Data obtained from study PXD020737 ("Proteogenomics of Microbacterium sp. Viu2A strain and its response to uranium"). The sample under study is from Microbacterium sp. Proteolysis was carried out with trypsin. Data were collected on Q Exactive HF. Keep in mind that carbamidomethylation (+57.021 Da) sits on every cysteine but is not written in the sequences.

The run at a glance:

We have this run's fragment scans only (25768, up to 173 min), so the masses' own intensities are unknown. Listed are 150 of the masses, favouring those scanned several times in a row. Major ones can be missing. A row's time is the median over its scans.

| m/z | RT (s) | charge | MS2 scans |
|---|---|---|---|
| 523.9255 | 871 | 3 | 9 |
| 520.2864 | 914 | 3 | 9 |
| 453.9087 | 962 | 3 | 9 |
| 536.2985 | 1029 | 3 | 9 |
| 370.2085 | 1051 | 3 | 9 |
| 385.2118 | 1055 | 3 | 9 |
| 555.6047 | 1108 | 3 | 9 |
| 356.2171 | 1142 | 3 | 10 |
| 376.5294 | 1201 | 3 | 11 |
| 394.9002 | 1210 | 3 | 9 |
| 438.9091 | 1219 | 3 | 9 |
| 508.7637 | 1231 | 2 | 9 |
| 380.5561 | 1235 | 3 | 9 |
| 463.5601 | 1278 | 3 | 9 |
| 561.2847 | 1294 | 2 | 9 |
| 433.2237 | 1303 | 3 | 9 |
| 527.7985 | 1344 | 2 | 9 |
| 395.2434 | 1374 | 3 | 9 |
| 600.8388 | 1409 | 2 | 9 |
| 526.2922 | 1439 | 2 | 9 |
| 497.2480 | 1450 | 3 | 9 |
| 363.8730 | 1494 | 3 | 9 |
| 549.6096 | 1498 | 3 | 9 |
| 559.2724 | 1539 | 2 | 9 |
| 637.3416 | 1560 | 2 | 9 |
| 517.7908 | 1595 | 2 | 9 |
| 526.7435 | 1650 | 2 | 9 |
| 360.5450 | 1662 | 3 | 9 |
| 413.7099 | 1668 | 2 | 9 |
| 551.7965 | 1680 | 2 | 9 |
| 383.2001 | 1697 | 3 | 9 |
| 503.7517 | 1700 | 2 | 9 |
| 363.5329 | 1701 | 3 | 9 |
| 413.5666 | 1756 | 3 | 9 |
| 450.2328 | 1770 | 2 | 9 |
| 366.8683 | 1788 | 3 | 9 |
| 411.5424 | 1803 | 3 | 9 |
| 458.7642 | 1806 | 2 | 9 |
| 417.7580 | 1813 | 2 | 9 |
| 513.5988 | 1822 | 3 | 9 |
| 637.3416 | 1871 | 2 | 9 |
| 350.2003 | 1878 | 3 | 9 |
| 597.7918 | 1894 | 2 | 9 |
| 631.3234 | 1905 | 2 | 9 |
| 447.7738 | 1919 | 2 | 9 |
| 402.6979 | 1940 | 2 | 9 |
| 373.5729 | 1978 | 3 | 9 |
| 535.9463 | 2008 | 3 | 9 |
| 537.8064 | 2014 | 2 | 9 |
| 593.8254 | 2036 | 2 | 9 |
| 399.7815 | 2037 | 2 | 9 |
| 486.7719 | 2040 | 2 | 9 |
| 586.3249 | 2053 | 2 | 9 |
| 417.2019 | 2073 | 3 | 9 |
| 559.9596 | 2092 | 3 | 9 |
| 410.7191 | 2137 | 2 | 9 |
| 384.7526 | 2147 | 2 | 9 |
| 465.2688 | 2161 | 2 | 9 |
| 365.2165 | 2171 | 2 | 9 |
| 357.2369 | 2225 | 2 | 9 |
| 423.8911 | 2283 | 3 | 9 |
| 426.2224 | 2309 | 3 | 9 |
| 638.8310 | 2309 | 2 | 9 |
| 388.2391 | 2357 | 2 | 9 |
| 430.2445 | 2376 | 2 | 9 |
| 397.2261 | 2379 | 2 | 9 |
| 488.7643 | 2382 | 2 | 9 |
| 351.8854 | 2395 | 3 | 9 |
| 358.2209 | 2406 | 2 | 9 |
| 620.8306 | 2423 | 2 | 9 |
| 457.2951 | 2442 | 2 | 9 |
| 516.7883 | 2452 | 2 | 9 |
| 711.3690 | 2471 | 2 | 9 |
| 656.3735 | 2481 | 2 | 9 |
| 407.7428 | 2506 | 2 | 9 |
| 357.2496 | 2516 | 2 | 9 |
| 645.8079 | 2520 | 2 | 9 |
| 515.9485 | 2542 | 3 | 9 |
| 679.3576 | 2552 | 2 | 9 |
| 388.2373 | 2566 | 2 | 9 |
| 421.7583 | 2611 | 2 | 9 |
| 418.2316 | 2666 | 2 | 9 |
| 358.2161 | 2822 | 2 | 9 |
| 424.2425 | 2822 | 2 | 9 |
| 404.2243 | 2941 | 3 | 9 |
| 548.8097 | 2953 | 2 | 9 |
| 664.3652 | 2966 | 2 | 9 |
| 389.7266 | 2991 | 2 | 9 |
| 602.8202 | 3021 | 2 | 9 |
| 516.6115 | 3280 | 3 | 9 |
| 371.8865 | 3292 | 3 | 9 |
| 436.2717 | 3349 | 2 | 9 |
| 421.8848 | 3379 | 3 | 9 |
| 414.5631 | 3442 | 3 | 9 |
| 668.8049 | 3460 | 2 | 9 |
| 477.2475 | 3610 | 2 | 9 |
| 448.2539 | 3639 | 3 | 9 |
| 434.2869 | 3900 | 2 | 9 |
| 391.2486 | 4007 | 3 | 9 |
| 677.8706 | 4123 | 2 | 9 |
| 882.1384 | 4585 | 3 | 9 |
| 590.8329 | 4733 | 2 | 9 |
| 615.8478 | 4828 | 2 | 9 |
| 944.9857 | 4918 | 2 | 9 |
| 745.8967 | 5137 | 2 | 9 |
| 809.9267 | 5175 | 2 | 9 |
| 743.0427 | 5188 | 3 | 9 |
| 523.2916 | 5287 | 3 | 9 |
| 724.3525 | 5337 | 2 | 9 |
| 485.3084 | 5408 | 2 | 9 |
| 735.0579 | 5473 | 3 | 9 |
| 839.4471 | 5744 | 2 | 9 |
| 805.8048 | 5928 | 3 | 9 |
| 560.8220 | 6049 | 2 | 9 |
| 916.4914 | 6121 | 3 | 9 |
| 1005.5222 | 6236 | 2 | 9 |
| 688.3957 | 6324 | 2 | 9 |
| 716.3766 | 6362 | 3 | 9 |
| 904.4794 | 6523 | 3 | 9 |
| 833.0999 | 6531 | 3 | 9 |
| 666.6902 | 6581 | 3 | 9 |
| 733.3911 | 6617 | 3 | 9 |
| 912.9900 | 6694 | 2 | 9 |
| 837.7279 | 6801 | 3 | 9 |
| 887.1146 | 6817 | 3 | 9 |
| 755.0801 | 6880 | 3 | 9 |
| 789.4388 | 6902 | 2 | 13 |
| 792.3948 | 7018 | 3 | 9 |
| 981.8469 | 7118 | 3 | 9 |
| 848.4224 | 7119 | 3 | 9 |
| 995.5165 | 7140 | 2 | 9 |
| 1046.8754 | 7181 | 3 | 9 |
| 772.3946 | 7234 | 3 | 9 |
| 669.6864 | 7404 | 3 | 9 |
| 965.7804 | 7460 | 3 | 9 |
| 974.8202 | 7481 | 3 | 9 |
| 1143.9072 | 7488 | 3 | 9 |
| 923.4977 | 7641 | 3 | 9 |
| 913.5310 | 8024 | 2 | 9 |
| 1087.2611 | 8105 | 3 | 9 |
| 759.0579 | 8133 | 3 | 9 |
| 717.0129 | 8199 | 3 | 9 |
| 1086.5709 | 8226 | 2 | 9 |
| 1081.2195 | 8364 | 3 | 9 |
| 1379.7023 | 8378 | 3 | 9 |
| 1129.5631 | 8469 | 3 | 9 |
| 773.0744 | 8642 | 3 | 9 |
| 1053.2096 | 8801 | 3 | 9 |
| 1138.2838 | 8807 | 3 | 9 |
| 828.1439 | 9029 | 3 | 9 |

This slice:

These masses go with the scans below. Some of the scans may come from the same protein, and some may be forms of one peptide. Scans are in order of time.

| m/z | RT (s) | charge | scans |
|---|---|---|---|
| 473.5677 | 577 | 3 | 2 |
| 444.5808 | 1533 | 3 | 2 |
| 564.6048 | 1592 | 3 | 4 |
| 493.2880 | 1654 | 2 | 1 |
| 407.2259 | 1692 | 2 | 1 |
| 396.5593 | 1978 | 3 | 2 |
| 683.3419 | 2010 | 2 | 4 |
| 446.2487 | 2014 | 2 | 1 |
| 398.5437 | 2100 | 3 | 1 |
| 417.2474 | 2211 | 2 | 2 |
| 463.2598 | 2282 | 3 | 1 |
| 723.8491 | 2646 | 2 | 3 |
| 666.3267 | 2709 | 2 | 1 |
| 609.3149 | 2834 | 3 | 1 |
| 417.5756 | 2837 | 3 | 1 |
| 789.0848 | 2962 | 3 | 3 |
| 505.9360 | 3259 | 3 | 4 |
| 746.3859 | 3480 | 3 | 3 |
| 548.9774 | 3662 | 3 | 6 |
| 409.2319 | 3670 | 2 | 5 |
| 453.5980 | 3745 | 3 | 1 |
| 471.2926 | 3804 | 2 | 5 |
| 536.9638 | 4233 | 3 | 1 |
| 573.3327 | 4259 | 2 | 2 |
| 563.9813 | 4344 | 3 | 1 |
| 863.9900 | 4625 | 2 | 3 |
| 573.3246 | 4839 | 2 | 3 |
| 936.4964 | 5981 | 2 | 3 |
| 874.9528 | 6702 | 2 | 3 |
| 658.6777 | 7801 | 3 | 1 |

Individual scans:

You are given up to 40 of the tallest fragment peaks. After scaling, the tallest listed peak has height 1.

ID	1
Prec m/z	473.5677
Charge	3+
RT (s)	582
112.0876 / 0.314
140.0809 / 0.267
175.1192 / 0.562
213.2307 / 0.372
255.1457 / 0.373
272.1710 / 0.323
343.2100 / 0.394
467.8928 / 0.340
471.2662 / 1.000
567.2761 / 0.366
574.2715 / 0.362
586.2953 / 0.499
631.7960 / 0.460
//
Rank 1: EGRGYNRDGAAPR
Confidence in the match: fairly high, 90%
Source protein: Primosomal protein (PWF71_06030, A0AAJ5VDH8, Microbacterium maritypicum)
Peaks accounted for: [(175.12, "y1"), (272.17, "y2"), (343.21, "y3"), (471.27, "y5"), (586.30, "y6"), (574.27, "b11^2+"), (255.15, "y2-NH3"), (467.89, "precursor-NH3^3+"), (112.09, "immonium R-NH3")]

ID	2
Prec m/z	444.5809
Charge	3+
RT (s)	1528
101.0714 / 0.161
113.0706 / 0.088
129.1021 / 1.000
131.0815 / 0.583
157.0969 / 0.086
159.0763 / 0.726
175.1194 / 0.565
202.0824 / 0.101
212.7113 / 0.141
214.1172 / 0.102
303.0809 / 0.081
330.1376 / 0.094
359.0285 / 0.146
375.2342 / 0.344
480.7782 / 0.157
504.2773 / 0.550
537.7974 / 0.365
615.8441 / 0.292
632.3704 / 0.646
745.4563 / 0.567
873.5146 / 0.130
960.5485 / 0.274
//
Rank 1: GTVGGRSRTWVR
Confidence in the match: fairly high, 90%
Source protein: Transcriptional regulator (F6W70_06865, A0A4Y4B495, Microbacterium maritypicum)
Peaks accounted for: [(175.12, "y1"), (960.55, "y7"), (480.78, "y7^2+"), (537.80, "y9^2+"), (159.08, "b2"), (131.08, "a2"), (214.12, "internal VGG")]

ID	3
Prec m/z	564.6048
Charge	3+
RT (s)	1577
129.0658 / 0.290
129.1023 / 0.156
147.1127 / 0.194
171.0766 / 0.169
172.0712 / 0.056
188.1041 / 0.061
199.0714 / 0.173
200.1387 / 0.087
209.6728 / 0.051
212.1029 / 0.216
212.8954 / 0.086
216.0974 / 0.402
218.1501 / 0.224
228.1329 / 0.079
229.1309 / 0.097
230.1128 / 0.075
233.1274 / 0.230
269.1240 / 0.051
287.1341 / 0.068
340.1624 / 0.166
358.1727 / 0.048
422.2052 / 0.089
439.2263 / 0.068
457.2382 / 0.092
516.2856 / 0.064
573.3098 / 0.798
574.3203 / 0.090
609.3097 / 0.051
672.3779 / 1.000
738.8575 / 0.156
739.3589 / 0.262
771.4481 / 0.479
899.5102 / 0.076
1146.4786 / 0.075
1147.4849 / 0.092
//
Rank 1: TNPYEGERGGADNIAK
Confidence in the match: low, 60%
Source protein: 6-phosphofructokinase (NMQ05_10515, A0ACD4B289, Microbacterium maritypicum), if the peptide is right
Peaks accounted for: [(147.11, "y1"), (218.15, "y2"), (738.86, "y14^2+"), (216.10, "b2"), (129.10, "y1-H2O"), (200.14, "y2-H2O"), (199.07, "b2-NH3"), (188.10, "a2"), (739.36, "y14^2+ isotope")]
Looks chimeric with: AGTQVVGGVNAR, charge 2, m/z 564.81; its peaks: b2 129.07, b3 230.11, b4 358.17, b5 457.24, y5 516.29, y6 573.31, y7 672.38, y8 771.45, y9 899.51

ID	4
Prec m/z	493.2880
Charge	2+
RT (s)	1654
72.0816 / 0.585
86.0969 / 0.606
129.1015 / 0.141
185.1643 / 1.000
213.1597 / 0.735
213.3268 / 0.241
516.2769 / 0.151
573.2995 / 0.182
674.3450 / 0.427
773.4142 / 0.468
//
Rank 1: VLVTGPSGAGK
Confidence in the match: fairly high, 90%
Source protein: Thiol reductant ABC exporter subunit CydC (MTE01_12590, A0A4Y3QJ91, Microbacterium testaceum)
Peaks accounted for: [(516.28, "y6"), (573.30, "y7"), (674.35, "y8"), (773.41, "y9"), (213.16, "b2"), (129.10, "y1-H2O"), (185.16, "a2"), (72.08, "immonium V"), (86.10, "immonium L/I")]

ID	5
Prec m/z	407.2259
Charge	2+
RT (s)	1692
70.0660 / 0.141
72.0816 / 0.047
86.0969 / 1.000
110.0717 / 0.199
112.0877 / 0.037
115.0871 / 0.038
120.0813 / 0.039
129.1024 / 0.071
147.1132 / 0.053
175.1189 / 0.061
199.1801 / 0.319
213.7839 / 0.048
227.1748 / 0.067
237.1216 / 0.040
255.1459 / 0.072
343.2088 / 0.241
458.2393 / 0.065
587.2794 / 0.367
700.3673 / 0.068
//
Rank 1: ILEDAPR
Confidence in the match: high, 99%
Source protein: Siderophore-interacting protein (PWF71_01910, A0AAJ5VC26, Microbacterium maritypicum)
Peaks accounted for: [(175.12, "y1"), (343.21, "y3"), (458.24, "y4"), (587.28, "y5"), (700.37, "y6"), (227.17, "b2"), (255.15, "y2-NH3"), (199.18, "a2"), (70.07, "immonium P"), (86.10, "immonium L/I"), (112.09, "immonium R-NH3")]

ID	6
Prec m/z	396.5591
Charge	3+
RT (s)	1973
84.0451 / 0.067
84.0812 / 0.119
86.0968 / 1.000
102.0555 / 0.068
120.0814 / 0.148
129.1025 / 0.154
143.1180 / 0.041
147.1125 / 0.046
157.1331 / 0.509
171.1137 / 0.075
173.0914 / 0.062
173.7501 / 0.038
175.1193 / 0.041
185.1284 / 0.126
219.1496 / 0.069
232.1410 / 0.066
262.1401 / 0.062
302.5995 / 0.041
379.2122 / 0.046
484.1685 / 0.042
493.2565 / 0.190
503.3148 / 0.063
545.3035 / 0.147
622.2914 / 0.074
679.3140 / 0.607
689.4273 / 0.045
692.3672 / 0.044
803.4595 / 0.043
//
Rank 1: ALEANSVLKDK
Confidence in the match: high, 99%
Source protein: Iron-siderophore ABC transporter substrate-binding protein (F6W70_11240, A0AAD3X0G7, Microbacterium maritypicum)
Peaks accounted for: [(147.11, "y1"), (262.14, "y2"), (503.31, "y4"), (689.43, "y6"), (803.46, "y7"), (185.13, "b2"), (129.10, "y1-H2O"), (157.13, "a2"), (84.05, "immonium E-H2O"), (84.08, "immonium K-NH3"), (86.10, "immonium L/I"), (102.06, "immonium E")]

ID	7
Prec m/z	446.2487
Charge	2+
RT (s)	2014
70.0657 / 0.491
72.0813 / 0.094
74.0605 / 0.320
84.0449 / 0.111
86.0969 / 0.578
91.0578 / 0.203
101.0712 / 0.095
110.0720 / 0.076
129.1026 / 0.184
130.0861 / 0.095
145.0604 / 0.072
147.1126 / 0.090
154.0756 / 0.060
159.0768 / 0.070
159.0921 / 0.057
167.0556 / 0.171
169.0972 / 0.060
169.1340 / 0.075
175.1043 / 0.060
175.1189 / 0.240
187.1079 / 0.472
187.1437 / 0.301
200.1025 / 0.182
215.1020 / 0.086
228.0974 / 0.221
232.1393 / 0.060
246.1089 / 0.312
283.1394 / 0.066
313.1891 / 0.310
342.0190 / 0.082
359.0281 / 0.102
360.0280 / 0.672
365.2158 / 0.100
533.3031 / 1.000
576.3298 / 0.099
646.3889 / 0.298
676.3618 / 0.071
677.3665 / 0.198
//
Rank 1: SGTLSGLTR
Confidence in the match: high, 99%
Source protein: Threonine--tRNA ligase (thrS, A0AAD3X8C7, Microbacterium maritypicum)
Peaks accounted for: [(175.12, "y1"), (533.30, "y5"), (646.39, "y6"), (145.06, "b2"), (246.11, "b3"), (365.22, "y7-H2O^2+"), (228.10, "b3-H2O"), (74.06, "immonium T"), (86.10, "immonium L/I")]

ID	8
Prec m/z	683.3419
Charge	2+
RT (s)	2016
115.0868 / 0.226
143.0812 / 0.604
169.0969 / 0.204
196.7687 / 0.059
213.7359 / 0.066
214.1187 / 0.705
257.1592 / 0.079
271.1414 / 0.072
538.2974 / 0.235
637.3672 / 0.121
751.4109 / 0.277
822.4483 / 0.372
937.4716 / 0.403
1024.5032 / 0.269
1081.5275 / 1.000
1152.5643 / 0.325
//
Rank 1: AAAAGSDANVTYVR
Confidence in the match: medium, 75%
Peaks accounted for: [(538.30, "y4"), (637.37, "y5"), (751.41, "y6"), (822.45, "y7"), (937.47, "y8"), (1024.50, "y9"), (1081.53, "y10"), (1152.56, "y11"), (143.08, "b2"), (214.12, "b3"), (257.16, "y2-NH3"), (115.09, "a2"), (271.14, "internal AAAG")]

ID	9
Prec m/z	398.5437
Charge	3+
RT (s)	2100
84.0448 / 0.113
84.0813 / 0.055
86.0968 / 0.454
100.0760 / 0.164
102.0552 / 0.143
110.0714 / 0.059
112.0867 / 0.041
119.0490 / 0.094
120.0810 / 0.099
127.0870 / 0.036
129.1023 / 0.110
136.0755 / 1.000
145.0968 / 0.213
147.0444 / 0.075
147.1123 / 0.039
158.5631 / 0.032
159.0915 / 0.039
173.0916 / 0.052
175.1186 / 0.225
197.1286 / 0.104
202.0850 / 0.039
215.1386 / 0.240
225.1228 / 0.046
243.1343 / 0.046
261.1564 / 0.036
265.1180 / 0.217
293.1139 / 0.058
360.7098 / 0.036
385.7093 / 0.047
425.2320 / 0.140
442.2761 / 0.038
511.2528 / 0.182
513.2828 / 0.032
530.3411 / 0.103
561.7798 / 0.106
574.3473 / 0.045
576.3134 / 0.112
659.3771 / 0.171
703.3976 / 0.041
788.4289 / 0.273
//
Rank 1: YEIEENLRK
Confidence in the match: high, 99%
Source protein: Threonine--tRNA ligase (thrS, A0AAD3X8C7, Microbacterium maritypicum)
Peaks accounted for: [(147.11, "y1"), (530.34, "y4"), (659.38, "y5"), (788.43, "y6"), (293.11, "b2"), (129.10, "y1-H2O"), (385.71, "y6-H2O^2+"), (265.12, "a2"), (215.14, "internal EI-CO"), (225.12, "internal EI-H2O"), (243.13, "internal EI"), (84.04, "immonium E-H2O"), (84.08, "immonium K-NH3"), (86.10, "immonium L/I"), (102.06, "immonium E"), (112.09, "immonium R-NH3"), (136.08, "immonium Y")]

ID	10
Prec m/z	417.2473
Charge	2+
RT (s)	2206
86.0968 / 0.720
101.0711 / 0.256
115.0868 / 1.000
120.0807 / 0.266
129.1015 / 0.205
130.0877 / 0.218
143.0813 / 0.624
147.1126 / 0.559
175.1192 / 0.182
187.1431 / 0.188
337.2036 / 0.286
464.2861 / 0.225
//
Rank 1: AAQVAFVK
Confidence in the match: fairly high, 90%
Source protein: NAD(P)-dependent oxidoreductase (F6W70_02500, A0A4Y4B7C3, Microbacterium maritypicum)
Peaks accounted for: [(147.11, "y1"), (464.29, "y4"), (143.08, "b2"), (129.10, "y1-H2O"), (130.09, "y1-NH3"), (115.09, "a2"), (101.07, "immonium Q"), (120.08, "immonium F")]

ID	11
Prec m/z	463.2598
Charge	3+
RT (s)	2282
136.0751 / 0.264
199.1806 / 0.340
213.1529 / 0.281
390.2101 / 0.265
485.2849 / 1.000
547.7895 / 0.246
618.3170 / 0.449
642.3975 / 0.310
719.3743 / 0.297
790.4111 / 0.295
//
Rank 1: RAGTVIATDISQR
Confidence in the match: fairly high, 90%
Source protein: Methyltransferase (MLI01_01800, A0A4Y4B0F7, Microbacterium maritypicum)
Peaks accounted for: [(390.21, "y3"), (618.32, "y5"), (719.37, "y6"), (790.41, "y7"), (485.28, "b5")]

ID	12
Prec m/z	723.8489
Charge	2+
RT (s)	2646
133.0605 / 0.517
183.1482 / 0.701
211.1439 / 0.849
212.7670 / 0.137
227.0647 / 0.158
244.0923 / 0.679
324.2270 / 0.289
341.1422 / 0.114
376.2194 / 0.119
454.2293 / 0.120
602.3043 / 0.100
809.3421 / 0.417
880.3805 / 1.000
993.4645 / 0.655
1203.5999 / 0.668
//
Rank 1: DQPLIACSADGTAK
Confidence in the match: fairly high, 90%
Source protein: Protein translocase subunit SecD (secD, A0AAD4A056, Microbacterium maritypicum)
Peaks accounted for: [(376.22, "y4"), (809.34, "y8"), (880.38, "y9"), (993.46, "y10"), (1203.60, "y12"), (602.30, "y12^2+"), (244.09, "b2"), (341.14, "b3"), (454.23, "b4"), (227.06, "b2-NH3"), (183.15, "internal PL-CO"), (211.14, "internal PL"), (324.23, "internal PLI")]

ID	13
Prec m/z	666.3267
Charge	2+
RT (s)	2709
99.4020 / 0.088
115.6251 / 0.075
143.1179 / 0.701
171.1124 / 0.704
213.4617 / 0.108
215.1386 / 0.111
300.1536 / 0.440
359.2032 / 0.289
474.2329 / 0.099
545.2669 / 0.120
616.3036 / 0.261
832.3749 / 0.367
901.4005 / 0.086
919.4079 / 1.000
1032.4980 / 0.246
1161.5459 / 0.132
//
Rank 1: GLEISSEAADSPR
Confidence in the match: high, 99%
Source protein: Aspartate carbamoyltransferase catalytic subunit (NMQ05_08820, A0ACD4BAG2, Microbacterium maritypicum)
Peaks accounted for: [(359.20, "y3"), (474.23, "y4"), (545.27, "y5"), (616.30, "y6"), (832.37, "y8"), (919.41, "y9"), (1032.50, "y10"), (1161.55, "y11"), (171.11, "b2"), (300.15, "b3"), (901.40, "y9-H2O"), (143.12, "a2")]

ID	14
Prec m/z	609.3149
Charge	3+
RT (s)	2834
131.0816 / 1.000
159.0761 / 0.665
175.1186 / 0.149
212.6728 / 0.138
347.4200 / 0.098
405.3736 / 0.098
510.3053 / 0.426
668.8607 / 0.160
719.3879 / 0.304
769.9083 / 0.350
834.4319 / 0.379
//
Rank 1: SAETTTTDRPTYILTR
Confidence in the match: fairly high, 90%
Source protein: Siderophore-interacting protein (PWF71_01910, A0AAJ5VC26, Microbacterium maritypicum)
Peaks accounted for: [(175.12, "y1"), (510.31, "y8^2+"), (668.86, "y11^2+"), (719.39, "y12^2+"), (769.91, "y13^2+"), (834.43, "y14^2+"), (159.08, "b2"), (131.08, "a2")]

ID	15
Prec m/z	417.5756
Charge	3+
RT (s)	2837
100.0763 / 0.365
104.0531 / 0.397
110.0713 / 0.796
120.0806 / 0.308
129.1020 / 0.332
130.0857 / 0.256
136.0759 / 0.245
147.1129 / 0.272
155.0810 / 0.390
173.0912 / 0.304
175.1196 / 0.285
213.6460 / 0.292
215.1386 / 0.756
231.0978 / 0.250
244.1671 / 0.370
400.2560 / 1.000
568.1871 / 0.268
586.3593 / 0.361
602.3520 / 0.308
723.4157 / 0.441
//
Rank 1: ATEILHSVPGVK
Confidence in the match: fairly high, 90%
Source protein: Glycoside hydrolase family 1 protein (F6W70_04565, A0AAD3X3M7, Microbacterium maritypicum)
Peaks accounted for: [(147.11, "y1"), (400.26, "y4"), (586.36, "y6"), (723.42, "y7"), (173.09, "b2"), (129.10, "y1-H2O"), (130.09, "y1-NH3"), (155.08, "b2-H2O"), (231.10, "internal TE"), (110.07, "immonium H")]

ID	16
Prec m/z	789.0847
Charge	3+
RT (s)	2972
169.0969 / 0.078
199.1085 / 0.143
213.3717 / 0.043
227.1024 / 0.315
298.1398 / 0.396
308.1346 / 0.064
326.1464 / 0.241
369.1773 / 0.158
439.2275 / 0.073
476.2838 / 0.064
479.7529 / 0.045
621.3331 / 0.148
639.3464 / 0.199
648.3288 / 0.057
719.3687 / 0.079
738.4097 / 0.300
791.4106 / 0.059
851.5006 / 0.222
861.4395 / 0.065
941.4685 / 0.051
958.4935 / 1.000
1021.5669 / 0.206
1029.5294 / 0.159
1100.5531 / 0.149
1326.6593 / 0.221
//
Rank 1: TSHITVVLSTPEAAPAAAGDSNKK
Confidence in the match: high, 99%
Source protein: 50S ribosomal protein L22 (rplV, A0ACD4B4S6, Microbacterium maritypicum)
Peaks accounted for: [(476.28, "y4"), (648.33, "y6"), (719.37, "y7"), (861.44, "y9"), (958.49, "y10"), (479.75, "y10^2+"), (1029.53, "y11"), (1100.55, "y12"), (1326.66, "y14"), (326.15, "b3"), (439.23, "b4"), (639.35, "b6"), (738.41, "b7"), (851.50, "b8"), (941.47, "y10-NH3"), (308.13, "b3-H2O"), (621.33, "b6-H2O"), (1021.57, "b10-H2O"), (169.10, "internal AP"), (199.11, "internal TP"), (227.10, "internal PE"), (298.14, "internal PEA"), (369.18, "internal PEAA")]

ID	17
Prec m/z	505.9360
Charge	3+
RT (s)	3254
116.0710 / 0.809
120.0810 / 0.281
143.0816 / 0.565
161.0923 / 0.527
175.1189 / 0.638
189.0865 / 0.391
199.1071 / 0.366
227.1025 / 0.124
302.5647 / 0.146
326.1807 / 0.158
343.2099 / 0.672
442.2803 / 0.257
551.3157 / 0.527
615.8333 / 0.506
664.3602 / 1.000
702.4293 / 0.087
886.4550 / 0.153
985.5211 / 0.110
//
Rank 1: STPEGARDFLVPAR
Confidence in the match: high, 99%
Source protein: Aspartate--tRNA ligase (aspS, A0ACD4B8C9, Microbacterium maritypicum)
Peaks accounted for: [(175.12, "y1"), (343.21, "y3"), (442.28, "y4"), (702.43, "y6"), (551.32, "y10^2+"), (615.83, "y11^2+"), (664.36, "y12^2+"), (189.09, "b2"), (326.18, "y3-NH3"), (161.09, "a2"), (199.11, "internal TP"), (227.10, "internal PE"), (120.08, "immonium F")]

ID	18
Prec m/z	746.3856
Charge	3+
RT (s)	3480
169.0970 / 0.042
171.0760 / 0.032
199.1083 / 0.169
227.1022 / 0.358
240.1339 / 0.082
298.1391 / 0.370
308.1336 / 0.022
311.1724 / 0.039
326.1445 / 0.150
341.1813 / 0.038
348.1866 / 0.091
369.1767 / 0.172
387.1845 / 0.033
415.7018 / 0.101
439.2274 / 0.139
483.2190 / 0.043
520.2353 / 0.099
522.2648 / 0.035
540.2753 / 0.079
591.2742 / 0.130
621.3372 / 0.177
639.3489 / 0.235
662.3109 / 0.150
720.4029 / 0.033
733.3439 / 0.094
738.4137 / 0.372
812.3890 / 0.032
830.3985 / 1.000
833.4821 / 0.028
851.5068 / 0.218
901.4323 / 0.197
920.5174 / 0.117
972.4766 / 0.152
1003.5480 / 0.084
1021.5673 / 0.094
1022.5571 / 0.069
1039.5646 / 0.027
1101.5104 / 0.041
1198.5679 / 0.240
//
Against scan 16, the neutral mass is about 128.10 Da lighter. Recurring here: scan 16's b3, b4, b6, b7 and b8. Shifted by that mass: that scan's y4 to 348.19 (y3 here), y6 to 520.24 (y5 here), y7 to 591.27 (y6 here), y9 to 733.34 (y8 here), y10 to 830.40 (y9 here).
Rank 1: TSHITVVLSTPEAAPAAAGDSNK
Confidence in the match: high, 99%
Source protein: 50S ribosomal protein L22 (rplV, A0ACD4B4S6, Microbacterium maritypicum)
Peaks accounted for: [(348.19, "y3"), (520.24, "y5"), (591.27, "y6"), (662.31, "y7"), (733.34, "y8"), (830.40, "y9"), (415.70, "y9^2+"), (901.43, "y10"), (972.48, "y11"), (1101.51, "y12"), (1198.57, "y13"), (326.14, "b3"), (439.23, "b4"), (540.28, "b5"), (639.35, "b6"), (738.41, "b7"), (851.51, "b8"), (1039.56, "b10"), (812.39, "y9-H2O"), (171.08, "b2-H2O"), (308.13, "b3-H2O"), (522.26, "b5-H2O"), (621.34, "b6-H2O"), (311.17, "b6-H2O^2+"), (720.40, "b7-H2O"), (833.48, "b8-H2O"), (920.52, "b9-H2O"), (1021.57, "b10-H2O"), (169.10, "internal AP"), (199.11, "internal TP"), (227.10, "internal PE"), (240.13, "internal AAP"), (298.14, "internal PEA"), (369.18, "internal PEAA"), (483.22, "internal PAAAGD")]

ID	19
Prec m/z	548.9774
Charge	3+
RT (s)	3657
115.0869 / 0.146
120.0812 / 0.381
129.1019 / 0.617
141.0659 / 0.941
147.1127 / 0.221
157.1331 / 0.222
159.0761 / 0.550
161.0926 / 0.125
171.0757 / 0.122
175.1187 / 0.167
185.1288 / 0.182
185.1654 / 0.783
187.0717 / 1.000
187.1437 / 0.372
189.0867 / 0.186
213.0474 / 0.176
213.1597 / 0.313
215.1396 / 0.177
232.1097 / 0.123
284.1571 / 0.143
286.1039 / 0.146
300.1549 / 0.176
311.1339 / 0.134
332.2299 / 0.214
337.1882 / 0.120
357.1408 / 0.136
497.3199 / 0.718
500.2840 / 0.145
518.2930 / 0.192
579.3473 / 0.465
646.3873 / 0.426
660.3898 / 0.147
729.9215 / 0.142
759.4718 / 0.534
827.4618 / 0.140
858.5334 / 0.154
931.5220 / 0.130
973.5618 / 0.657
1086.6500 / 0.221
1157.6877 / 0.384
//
Rank 1: ADSTLALDVLKADGKK
Confidence in the match: high, 99%
Source protein: Large ribosomal subunit protein uL4 (rplD, A0A4Y4B138, Microbacterium maritypicum)
Peaks accounted for: [(147.11, "y1"), (332.23, "y3"), (518.29, "y5"), (646.39, "y6"), (759.47, "y7"), (858.53, "y8"), (973.56, "y9"), (1086.65, "y10"), (1157.69, "y11"), (579.35, "y11^2+"), (187.07, "b2"), (129.10, "y1-H2O"), (500.28, "y5-H2O"), (357.14, "b4-H2O"), (159.08, "a2"), (157.13, "internal LA-CO"), (161.09, "internal ST-CO"), (171.08, "internal ST-H2O"), (185.13, "internal LA"), (185.17, "internal VL-CO"), (187.14, "internal TL-CO"), (189.09, "internal ST"), (213.16, "internal VL"), (215.14, "internal TL"), (300.15, "internal ALD")]

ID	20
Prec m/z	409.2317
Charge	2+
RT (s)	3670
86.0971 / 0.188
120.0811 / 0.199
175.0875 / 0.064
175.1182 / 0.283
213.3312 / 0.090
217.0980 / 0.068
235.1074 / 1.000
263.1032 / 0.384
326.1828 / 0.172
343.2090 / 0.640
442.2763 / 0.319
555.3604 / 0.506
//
Against scan 17, this peptide measures about 698.34 Da lighter. The peaks in common include scan 17's y1, y3 and y4.
Rank 1: DFLVPAR
Confidence in the match: high, 99%
Source protein: Aspartate--tRNA ligase (aspS, A0ACD4B8C9, Microbacterium maritypicum)
Peaks accounted for: [(175.12, "y1"), (343.21, "y3"), (442.28, "y4"), (555.36, "y5"), (263.10, "b2"), (326.18, "y3-NH3"), (235.11, "a2"), (86.10, "immonium L/I"), (120.08, "immonium F")]

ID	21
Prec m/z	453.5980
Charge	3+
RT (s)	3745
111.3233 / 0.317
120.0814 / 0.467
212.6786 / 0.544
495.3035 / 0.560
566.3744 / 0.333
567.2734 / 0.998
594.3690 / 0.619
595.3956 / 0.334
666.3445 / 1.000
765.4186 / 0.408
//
Rank 1: GRAPLVVVSEGFK
Confidence in the match: fairly high, 90%
Source protein: 6-phosphofructokinase (NMQ05_10515, A0ACD4B289, Microbacterium maritypicum)
Peaks accounted for: [(567.27, "y5"), (666.34, "y6"), (765.42, "y7"), (495.30, "b5"), (594.37, "b6"), (566.37, "a6"), (120.08, "immonium F")]

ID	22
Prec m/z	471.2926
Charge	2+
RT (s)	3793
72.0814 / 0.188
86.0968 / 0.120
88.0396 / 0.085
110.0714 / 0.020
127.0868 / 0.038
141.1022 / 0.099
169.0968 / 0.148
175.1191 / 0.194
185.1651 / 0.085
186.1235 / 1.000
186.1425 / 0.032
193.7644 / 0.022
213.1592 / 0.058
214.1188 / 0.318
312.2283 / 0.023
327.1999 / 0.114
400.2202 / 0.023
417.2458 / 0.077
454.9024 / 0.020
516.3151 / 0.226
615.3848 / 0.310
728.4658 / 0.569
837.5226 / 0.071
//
Rank 1: NVLVVIER
Confidence in the match: high, 99%
Source protein: Large ribosomal subunit protein uL4 (rplD, A0A4Y4B138, Microbacterium maritypicum)
Peaks accounted for: [(175.12, "y1"), (417.25, "y3"), (516.32, "y4"), (615.38, "y5"), (728.47, "y6"), (214.12, "b2"), (327.20, "b3"), (400.22, "y3-NH3"), (186.12, "a2"), (185.17, "internal VL-CO"), (213.16, "internal VL"), (312.23, "internal VLV"), (72.08, "immonium V"), (86.10, "immonium L/I")]

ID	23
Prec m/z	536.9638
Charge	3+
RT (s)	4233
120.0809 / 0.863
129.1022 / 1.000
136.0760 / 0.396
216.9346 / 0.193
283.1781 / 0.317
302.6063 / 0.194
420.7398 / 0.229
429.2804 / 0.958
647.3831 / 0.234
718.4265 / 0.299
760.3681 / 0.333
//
Rank 1: ESYRELLAAFPGKK
Confidence in the match: low, 60%
Source protein: Phosphoenolpyruvate-protein phosphotransferase (MLI01_12050, A0A4Y4B7D5, Microbacterium maritypicum), if the peptide is right
Peaks accounted for: [(429.28, "y4"), (647.38, "y6"), (718.43, "y7"), (129.10, "y1-H2O"), (760.37, "b6-H2O"), (283.18, "internal PGK"), (120.08, "immonium F"), (136.08, "immonium Y")]

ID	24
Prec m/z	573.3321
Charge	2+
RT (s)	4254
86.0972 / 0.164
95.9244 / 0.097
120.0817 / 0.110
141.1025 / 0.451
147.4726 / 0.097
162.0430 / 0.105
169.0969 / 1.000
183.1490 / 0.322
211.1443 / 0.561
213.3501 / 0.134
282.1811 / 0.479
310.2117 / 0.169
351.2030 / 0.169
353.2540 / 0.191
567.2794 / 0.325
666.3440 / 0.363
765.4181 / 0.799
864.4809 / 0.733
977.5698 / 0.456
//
Relative to scan 21, the neutral mass is about 213.12 Da lighter. Shared peaks include scan 21's y5, y6 and y7. Shifted by that mass: scan 21's b5 to 282.18 (b3 here).
Rank 1: APLVVVSEGFK
Confidence in the match: high, 99%
Source protein: 6-phosphofructokinase (NMQ05_10515, A0ACD4B289, Microbacterium maritypicum)
Peaks accounted for: [(351.20, "y3"), (567.28, "y5"), (666.34, "y6"), (765.42, "y7"), (864.48, "y8"), (977.57, "y9"), (169.10, "b2"), (282.18, "b3"), (141.10, "a2"), (183.15, "internal PL-CO"), (211.14, "internal PL"), (310.21, "internal PLV"), (86.10, "immonium L/I"), (120.08, "immonium F")]

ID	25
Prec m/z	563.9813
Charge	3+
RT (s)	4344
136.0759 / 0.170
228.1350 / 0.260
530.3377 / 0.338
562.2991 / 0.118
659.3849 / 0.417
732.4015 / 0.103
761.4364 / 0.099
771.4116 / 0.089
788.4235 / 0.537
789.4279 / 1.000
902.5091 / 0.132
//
Against scan 9, this peptide measures about 496.31 Da heavier. Recurring here: scan 9's y4, y5 and y6. Moved by the same mass: scan 9's b2 to 789.43 (b7 here).
Rank 1: GGIIRYEIEENLRK
Confidence in the match: fairly high, 90%
Source protein: Threonine--tRNA ligase (thrS, A0AAD3X8C7, Microbacterium maritypicum)
Peaks accounted for: [(530.34, "y4"), (659.38, "y5"), (788.42, "y6"), (228.14, "b3"), (789.43, "b7"), (902.51, "b8"), (771.41, "b7-H2O"), (761.44, "a7"), (562.30, "internal IRYE"), (136.08, "immonium Y")]

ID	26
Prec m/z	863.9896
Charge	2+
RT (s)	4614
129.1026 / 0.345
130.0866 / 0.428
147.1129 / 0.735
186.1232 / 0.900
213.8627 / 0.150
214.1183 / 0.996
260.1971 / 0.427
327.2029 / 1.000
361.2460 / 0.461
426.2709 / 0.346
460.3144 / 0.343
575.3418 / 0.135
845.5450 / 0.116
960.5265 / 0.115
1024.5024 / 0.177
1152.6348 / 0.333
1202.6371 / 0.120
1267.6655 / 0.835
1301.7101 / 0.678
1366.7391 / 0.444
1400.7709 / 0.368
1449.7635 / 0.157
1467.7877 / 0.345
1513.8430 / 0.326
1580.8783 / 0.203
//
Compared with scan 22, the neutral mass is about 785.39 Da heavier. Recurring here: scan 22's b2 and b3. Moved by the same mass: that scan's y1 to 960.53 (y8 here), y3 to 1202.64 (y10 here), y4 to 1301.71 (y11 here), y5 to 1400.77 (y12 here), y6 to 1513.84 (y13 here).
Rank 1: NVLVVIERNDDVTLK
Confidence in the match: high, 99%
Source protein: Large ribosomal subunit protein uL4 (rplD, A0A4Y4B138, Microbacterium maritypicum)
Peaks accounted for: [(147.11, "y1"), (260.20, "y2"), (361.25, "y3"), (460.31, "y4"), (575.34, "y5"), (960.53, "y8"), (1202.64, "y10"), (1301.71, "y11"), (1400.77, "y12"), (1513.84, "y13"), (214.12, "b2"), (327.20, "b3"), (426.27, "b4"), (1152.63, "b10"), (1267.67, "b11"), (1366.74, "b12"), (1467.79, "b13"), (1580.88, "b14"), (129.10, "y1-H2O"), (130.09, "y1-NH3"), (1449.76, "b13-H2O"), (186.12, "a2")]

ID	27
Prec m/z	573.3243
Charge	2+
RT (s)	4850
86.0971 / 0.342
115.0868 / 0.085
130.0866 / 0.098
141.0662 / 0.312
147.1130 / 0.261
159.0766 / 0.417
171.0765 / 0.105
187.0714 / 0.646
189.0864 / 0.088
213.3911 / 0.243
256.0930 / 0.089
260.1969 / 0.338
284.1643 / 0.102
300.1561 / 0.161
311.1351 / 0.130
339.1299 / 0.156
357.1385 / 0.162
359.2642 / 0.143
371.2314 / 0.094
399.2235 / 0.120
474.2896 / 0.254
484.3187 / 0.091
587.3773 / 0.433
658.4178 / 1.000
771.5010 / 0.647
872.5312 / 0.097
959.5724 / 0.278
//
Relative to scan 19, the neutral mass is about 499.28 Da lighter. The peaks in common include scan 19's b2 and y1. Shifted by that mass: that scan's y7 to 260.20 (y2 here), y8 to 359.26 (y3 here), y9 to 474.29 (y4 here), y10 to 587.38 (y5 here), y11 to 658.42 (y6 here).
Rank 1: ADSTLALDVLK
Confidence in the match: high, 99%
Source protein: Large ribosomal subunit protein uL4 (rplD, A0A4Y4B138, Microbacterium maritypicum)
Peaks accounted for: [(147.11, "y1"), (260.20, "y2"), (359.26, "y3"), (474.29, "y4"), (587.38, "y5"), (658.42, "y6"), (771.50, "y7"), (872.53, "y8"), (959.57, "y9"), (187.07, "b2"), (130.09, "y1-NH3"), (256.09, "b3-H2O"), (357.14, "b4-H2O"), (159.08, "a2"), (171.08, "internal ST-H2O"), (189.09, "internal ST"), (300.16, "internal ALD"), (399.22, "internal ALDV"), (86.10, "immonium L/I")]

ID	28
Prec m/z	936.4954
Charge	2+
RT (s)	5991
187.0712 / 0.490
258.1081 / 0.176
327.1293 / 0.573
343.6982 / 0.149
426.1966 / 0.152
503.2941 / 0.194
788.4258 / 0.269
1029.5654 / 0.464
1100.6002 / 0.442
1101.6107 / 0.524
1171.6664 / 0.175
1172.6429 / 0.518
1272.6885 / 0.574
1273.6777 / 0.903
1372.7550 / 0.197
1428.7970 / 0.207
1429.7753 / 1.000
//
Rank 1: DAASVGVTAALQGIDTAGVR
Confidence in the match: fairly high, 90%
Source protein: Dihydrolipoyl dehydrogenase (pdhD, A0A4Y4B627, Microbacterium maritypicum)
Peaks accounted for: [(503.29, "y5"), (788.43, "y8"), (1029.57, "y10"), (1100.60, "y11"), (1272.69, "y13"), (187.07, "b2"), (258.11, "b3"), (327.13, "b4-H2O"), (426.20, "b5-H2O"), (1101.61, "y11 isotope")]

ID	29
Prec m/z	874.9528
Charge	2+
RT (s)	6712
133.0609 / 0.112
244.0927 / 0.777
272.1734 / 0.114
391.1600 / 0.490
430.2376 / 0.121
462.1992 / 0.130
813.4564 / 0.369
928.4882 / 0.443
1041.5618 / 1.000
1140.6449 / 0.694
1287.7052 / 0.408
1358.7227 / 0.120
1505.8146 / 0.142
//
Rank 1: DQFAFVLDGNVISAPR
Confidence in the match: high, 99%
Source protein: Protein translocase subunit SecD (secD, A0AAD4A056, Microbacterium maritypicum)
Peaks accounted for: [(272.17, "y2"), (430.24, "y4"), (813.46, "y8"), (928.49, "y9"), (1041.56, "y10"), (1140.64, "y11"), (1287.71, "y12"), (1358.72, "y13"), (1505.81, "y14"), (244.09, "b2"), (391.16, "b3"), (462.20, "b4")]

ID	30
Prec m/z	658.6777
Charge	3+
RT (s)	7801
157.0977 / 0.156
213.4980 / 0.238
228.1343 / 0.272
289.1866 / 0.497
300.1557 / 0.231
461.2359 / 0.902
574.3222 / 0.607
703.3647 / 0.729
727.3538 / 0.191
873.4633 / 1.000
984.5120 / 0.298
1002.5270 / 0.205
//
Rank 1: VGAADLAEFVQGLEIGDAAK
Confidence in the match: fairly high, 90%
Source protein: Adenylosuccinate lyase (purB, A0ACD4BAY7, Microbacterium maritypicum)
Peaks accounted for: [(289.19, "y3"), (461.24, "y5"), (574.32, "y6"), (703.36, "y7"), (873.46, "y9"), (157.10, "b2"), (228.13, "b3"), (727.35, "b8"), (984.51, "y10-NH3"), (300.16, "internal ADL")]

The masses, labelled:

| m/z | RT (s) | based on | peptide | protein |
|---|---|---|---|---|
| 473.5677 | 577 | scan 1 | EGRGYNRDGAAPR | Primosomal protein (A0AAJ5VDH8) |
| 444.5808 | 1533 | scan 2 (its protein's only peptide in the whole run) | GTVGGRSRTWVR | Transcriptional regulator (A0A4Y4B495) (rests on one peptide) |
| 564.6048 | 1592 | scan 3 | TNPYEGERGGADNIAK (uncertain) | 6-phosphofructokinase (A0ACD4B289), if the peptide is right |
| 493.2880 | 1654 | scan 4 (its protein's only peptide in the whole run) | VLVTGPSGAGK | Thiol reductant ABC exporter subunit CydC (A0A4Y3QJ91) (rests on one peptide) |
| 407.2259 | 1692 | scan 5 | ILEDAPR | Siderophore-interacting protein (A0AAJ5VC26) |
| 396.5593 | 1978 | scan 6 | ALEANSVLKDK | Iron-siderophore ABC transporter substrate-binding protein (A0AAD3X0G7) |
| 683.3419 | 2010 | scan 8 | AAAAGSDANVTYVR (uncertain) | - |
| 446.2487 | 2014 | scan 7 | SGTLSGLTR | thrS |
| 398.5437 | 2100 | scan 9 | YEIEENLRK | thrS |
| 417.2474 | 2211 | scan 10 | AAQVAFVK | NAD(P)-dependent oxidoreductase (A0A4Y4B7C3) |
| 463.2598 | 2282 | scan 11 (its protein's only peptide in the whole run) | RAGTVIATDISQR | Methyltransferase (A0A4Y4B0F7) (rests on one peptide) |
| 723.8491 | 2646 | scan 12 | DQPLIACSADGTAK | secD |
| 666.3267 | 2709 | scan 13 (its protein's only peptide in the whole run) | GLEISSEAADSPR | Aspartate carbamoyltransferase catalytic subunit (A0ACD4BAG2) (rests on one peptide) |
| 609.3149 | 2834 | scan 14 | SAETTTTDRPTYILTR | Siderophore-interacting protein (A0AAJ5VC26) |
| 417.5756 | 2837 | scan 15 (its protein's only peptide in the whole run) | ATEILHSVPGVK | Glycoside hydrolase family 1 protein (A0AAD3X3M7) (rests on one peptide) |
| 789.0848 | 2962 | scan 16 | TSHITVVLSTPEAAPAAAGDSNKK | rplV |
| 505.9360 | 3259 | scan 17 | STPEGARDFLVPAR | aspS |
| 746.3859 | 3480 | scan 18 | TSHITVVLSTPEAAPAAAGDSNK | rplV |
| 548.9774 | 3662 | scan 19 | ADSTLALDVLKADGKK | rplD |
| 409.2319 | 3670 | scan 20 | DFLVPAR | aspS |
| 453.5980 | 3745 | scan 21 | GRAPLVVVSEGFK | 6-phosphofructokinase (A0ACD4B289) |
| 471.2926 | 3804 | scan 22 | NVLVVIER | rplD |
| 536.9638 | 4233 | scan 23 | ESYRELLAAFPGKK (uncertain) | Phosphoenolpyruvate-protein phosphotransferase (A0A4Y4B7D5), if the peptide is right |
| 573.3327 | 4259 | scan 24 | APLVVVSEGFK | 6-phosphofructokinase (A0ACD4B289) |
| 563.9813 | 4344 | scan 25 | GGIIRYEIEENLRK | thrS |
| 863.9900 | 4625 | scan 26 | NVLVVIERNDDVTLK | rplD |
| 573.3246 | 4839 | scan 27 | ADSTLALDVLK | rplD |
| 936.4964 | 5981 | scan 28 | DAASVGVTAALQGIDTAGVR | pdhD |
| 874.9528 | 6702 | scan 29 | DQFAFVLDGNVISAPR | secD |
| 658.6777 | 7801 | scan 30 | VGAADLAEFVQGLEIGDAAK | purB |

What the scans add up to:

- Scans 5 and 14: 2 peptides of Siderophore-interacting protein (PWF71_01910, A0AAJ5VC26, Microbacterium maritypicum). These scans cover residues 2-17 and 179-185 of its 320 residues.
- Scans 7, 9 and 25: 3 peptides of Threonine--tRNA ligase (thrS, A0AAD3X8C7, Microbacterium maritypicum). These scans cover residues 271-284 and 381-389 of its 662 residues.
- Scans 12 and 29: 2 peptides of Protein translocase subunit SecD (secD, A0AAD4A056, Microbacterium maritypicum). These scans cover residues 203-216 and 276-291 of its 582 residues.
- Scans 16 and 18: 2 peptides of 50S ribosomal protein L22 (rplV, A0ACD4B4S6, Microbacterium maritypicum). These scans cover residues 106-129 of its 132 residues.
- Scans 17 and 20: 2 peptides of Aspartate--tRNA ligase (aspS, A0ACD4B8C9, Microbacterium maritypicum). These scans cover residues 170-183 of its 593 residues.
- Scans 19, 22, 26 and 27: 4 peptides of Large ribosomal subunit protein uL4 (rplD, A0A4Y4B138, Microbacterium maritypicum). These scans cover residues 2-17 and 156-170 of its 220 residues.
- Scans 21 and 24: 2 peptides of 6-phosphofructokinase (NMQ05_10515, A0ACD4B289, Microbacterium maritypicum). These scans cover residues 213-225 of its 342 residues. Scan 3 may belong here too.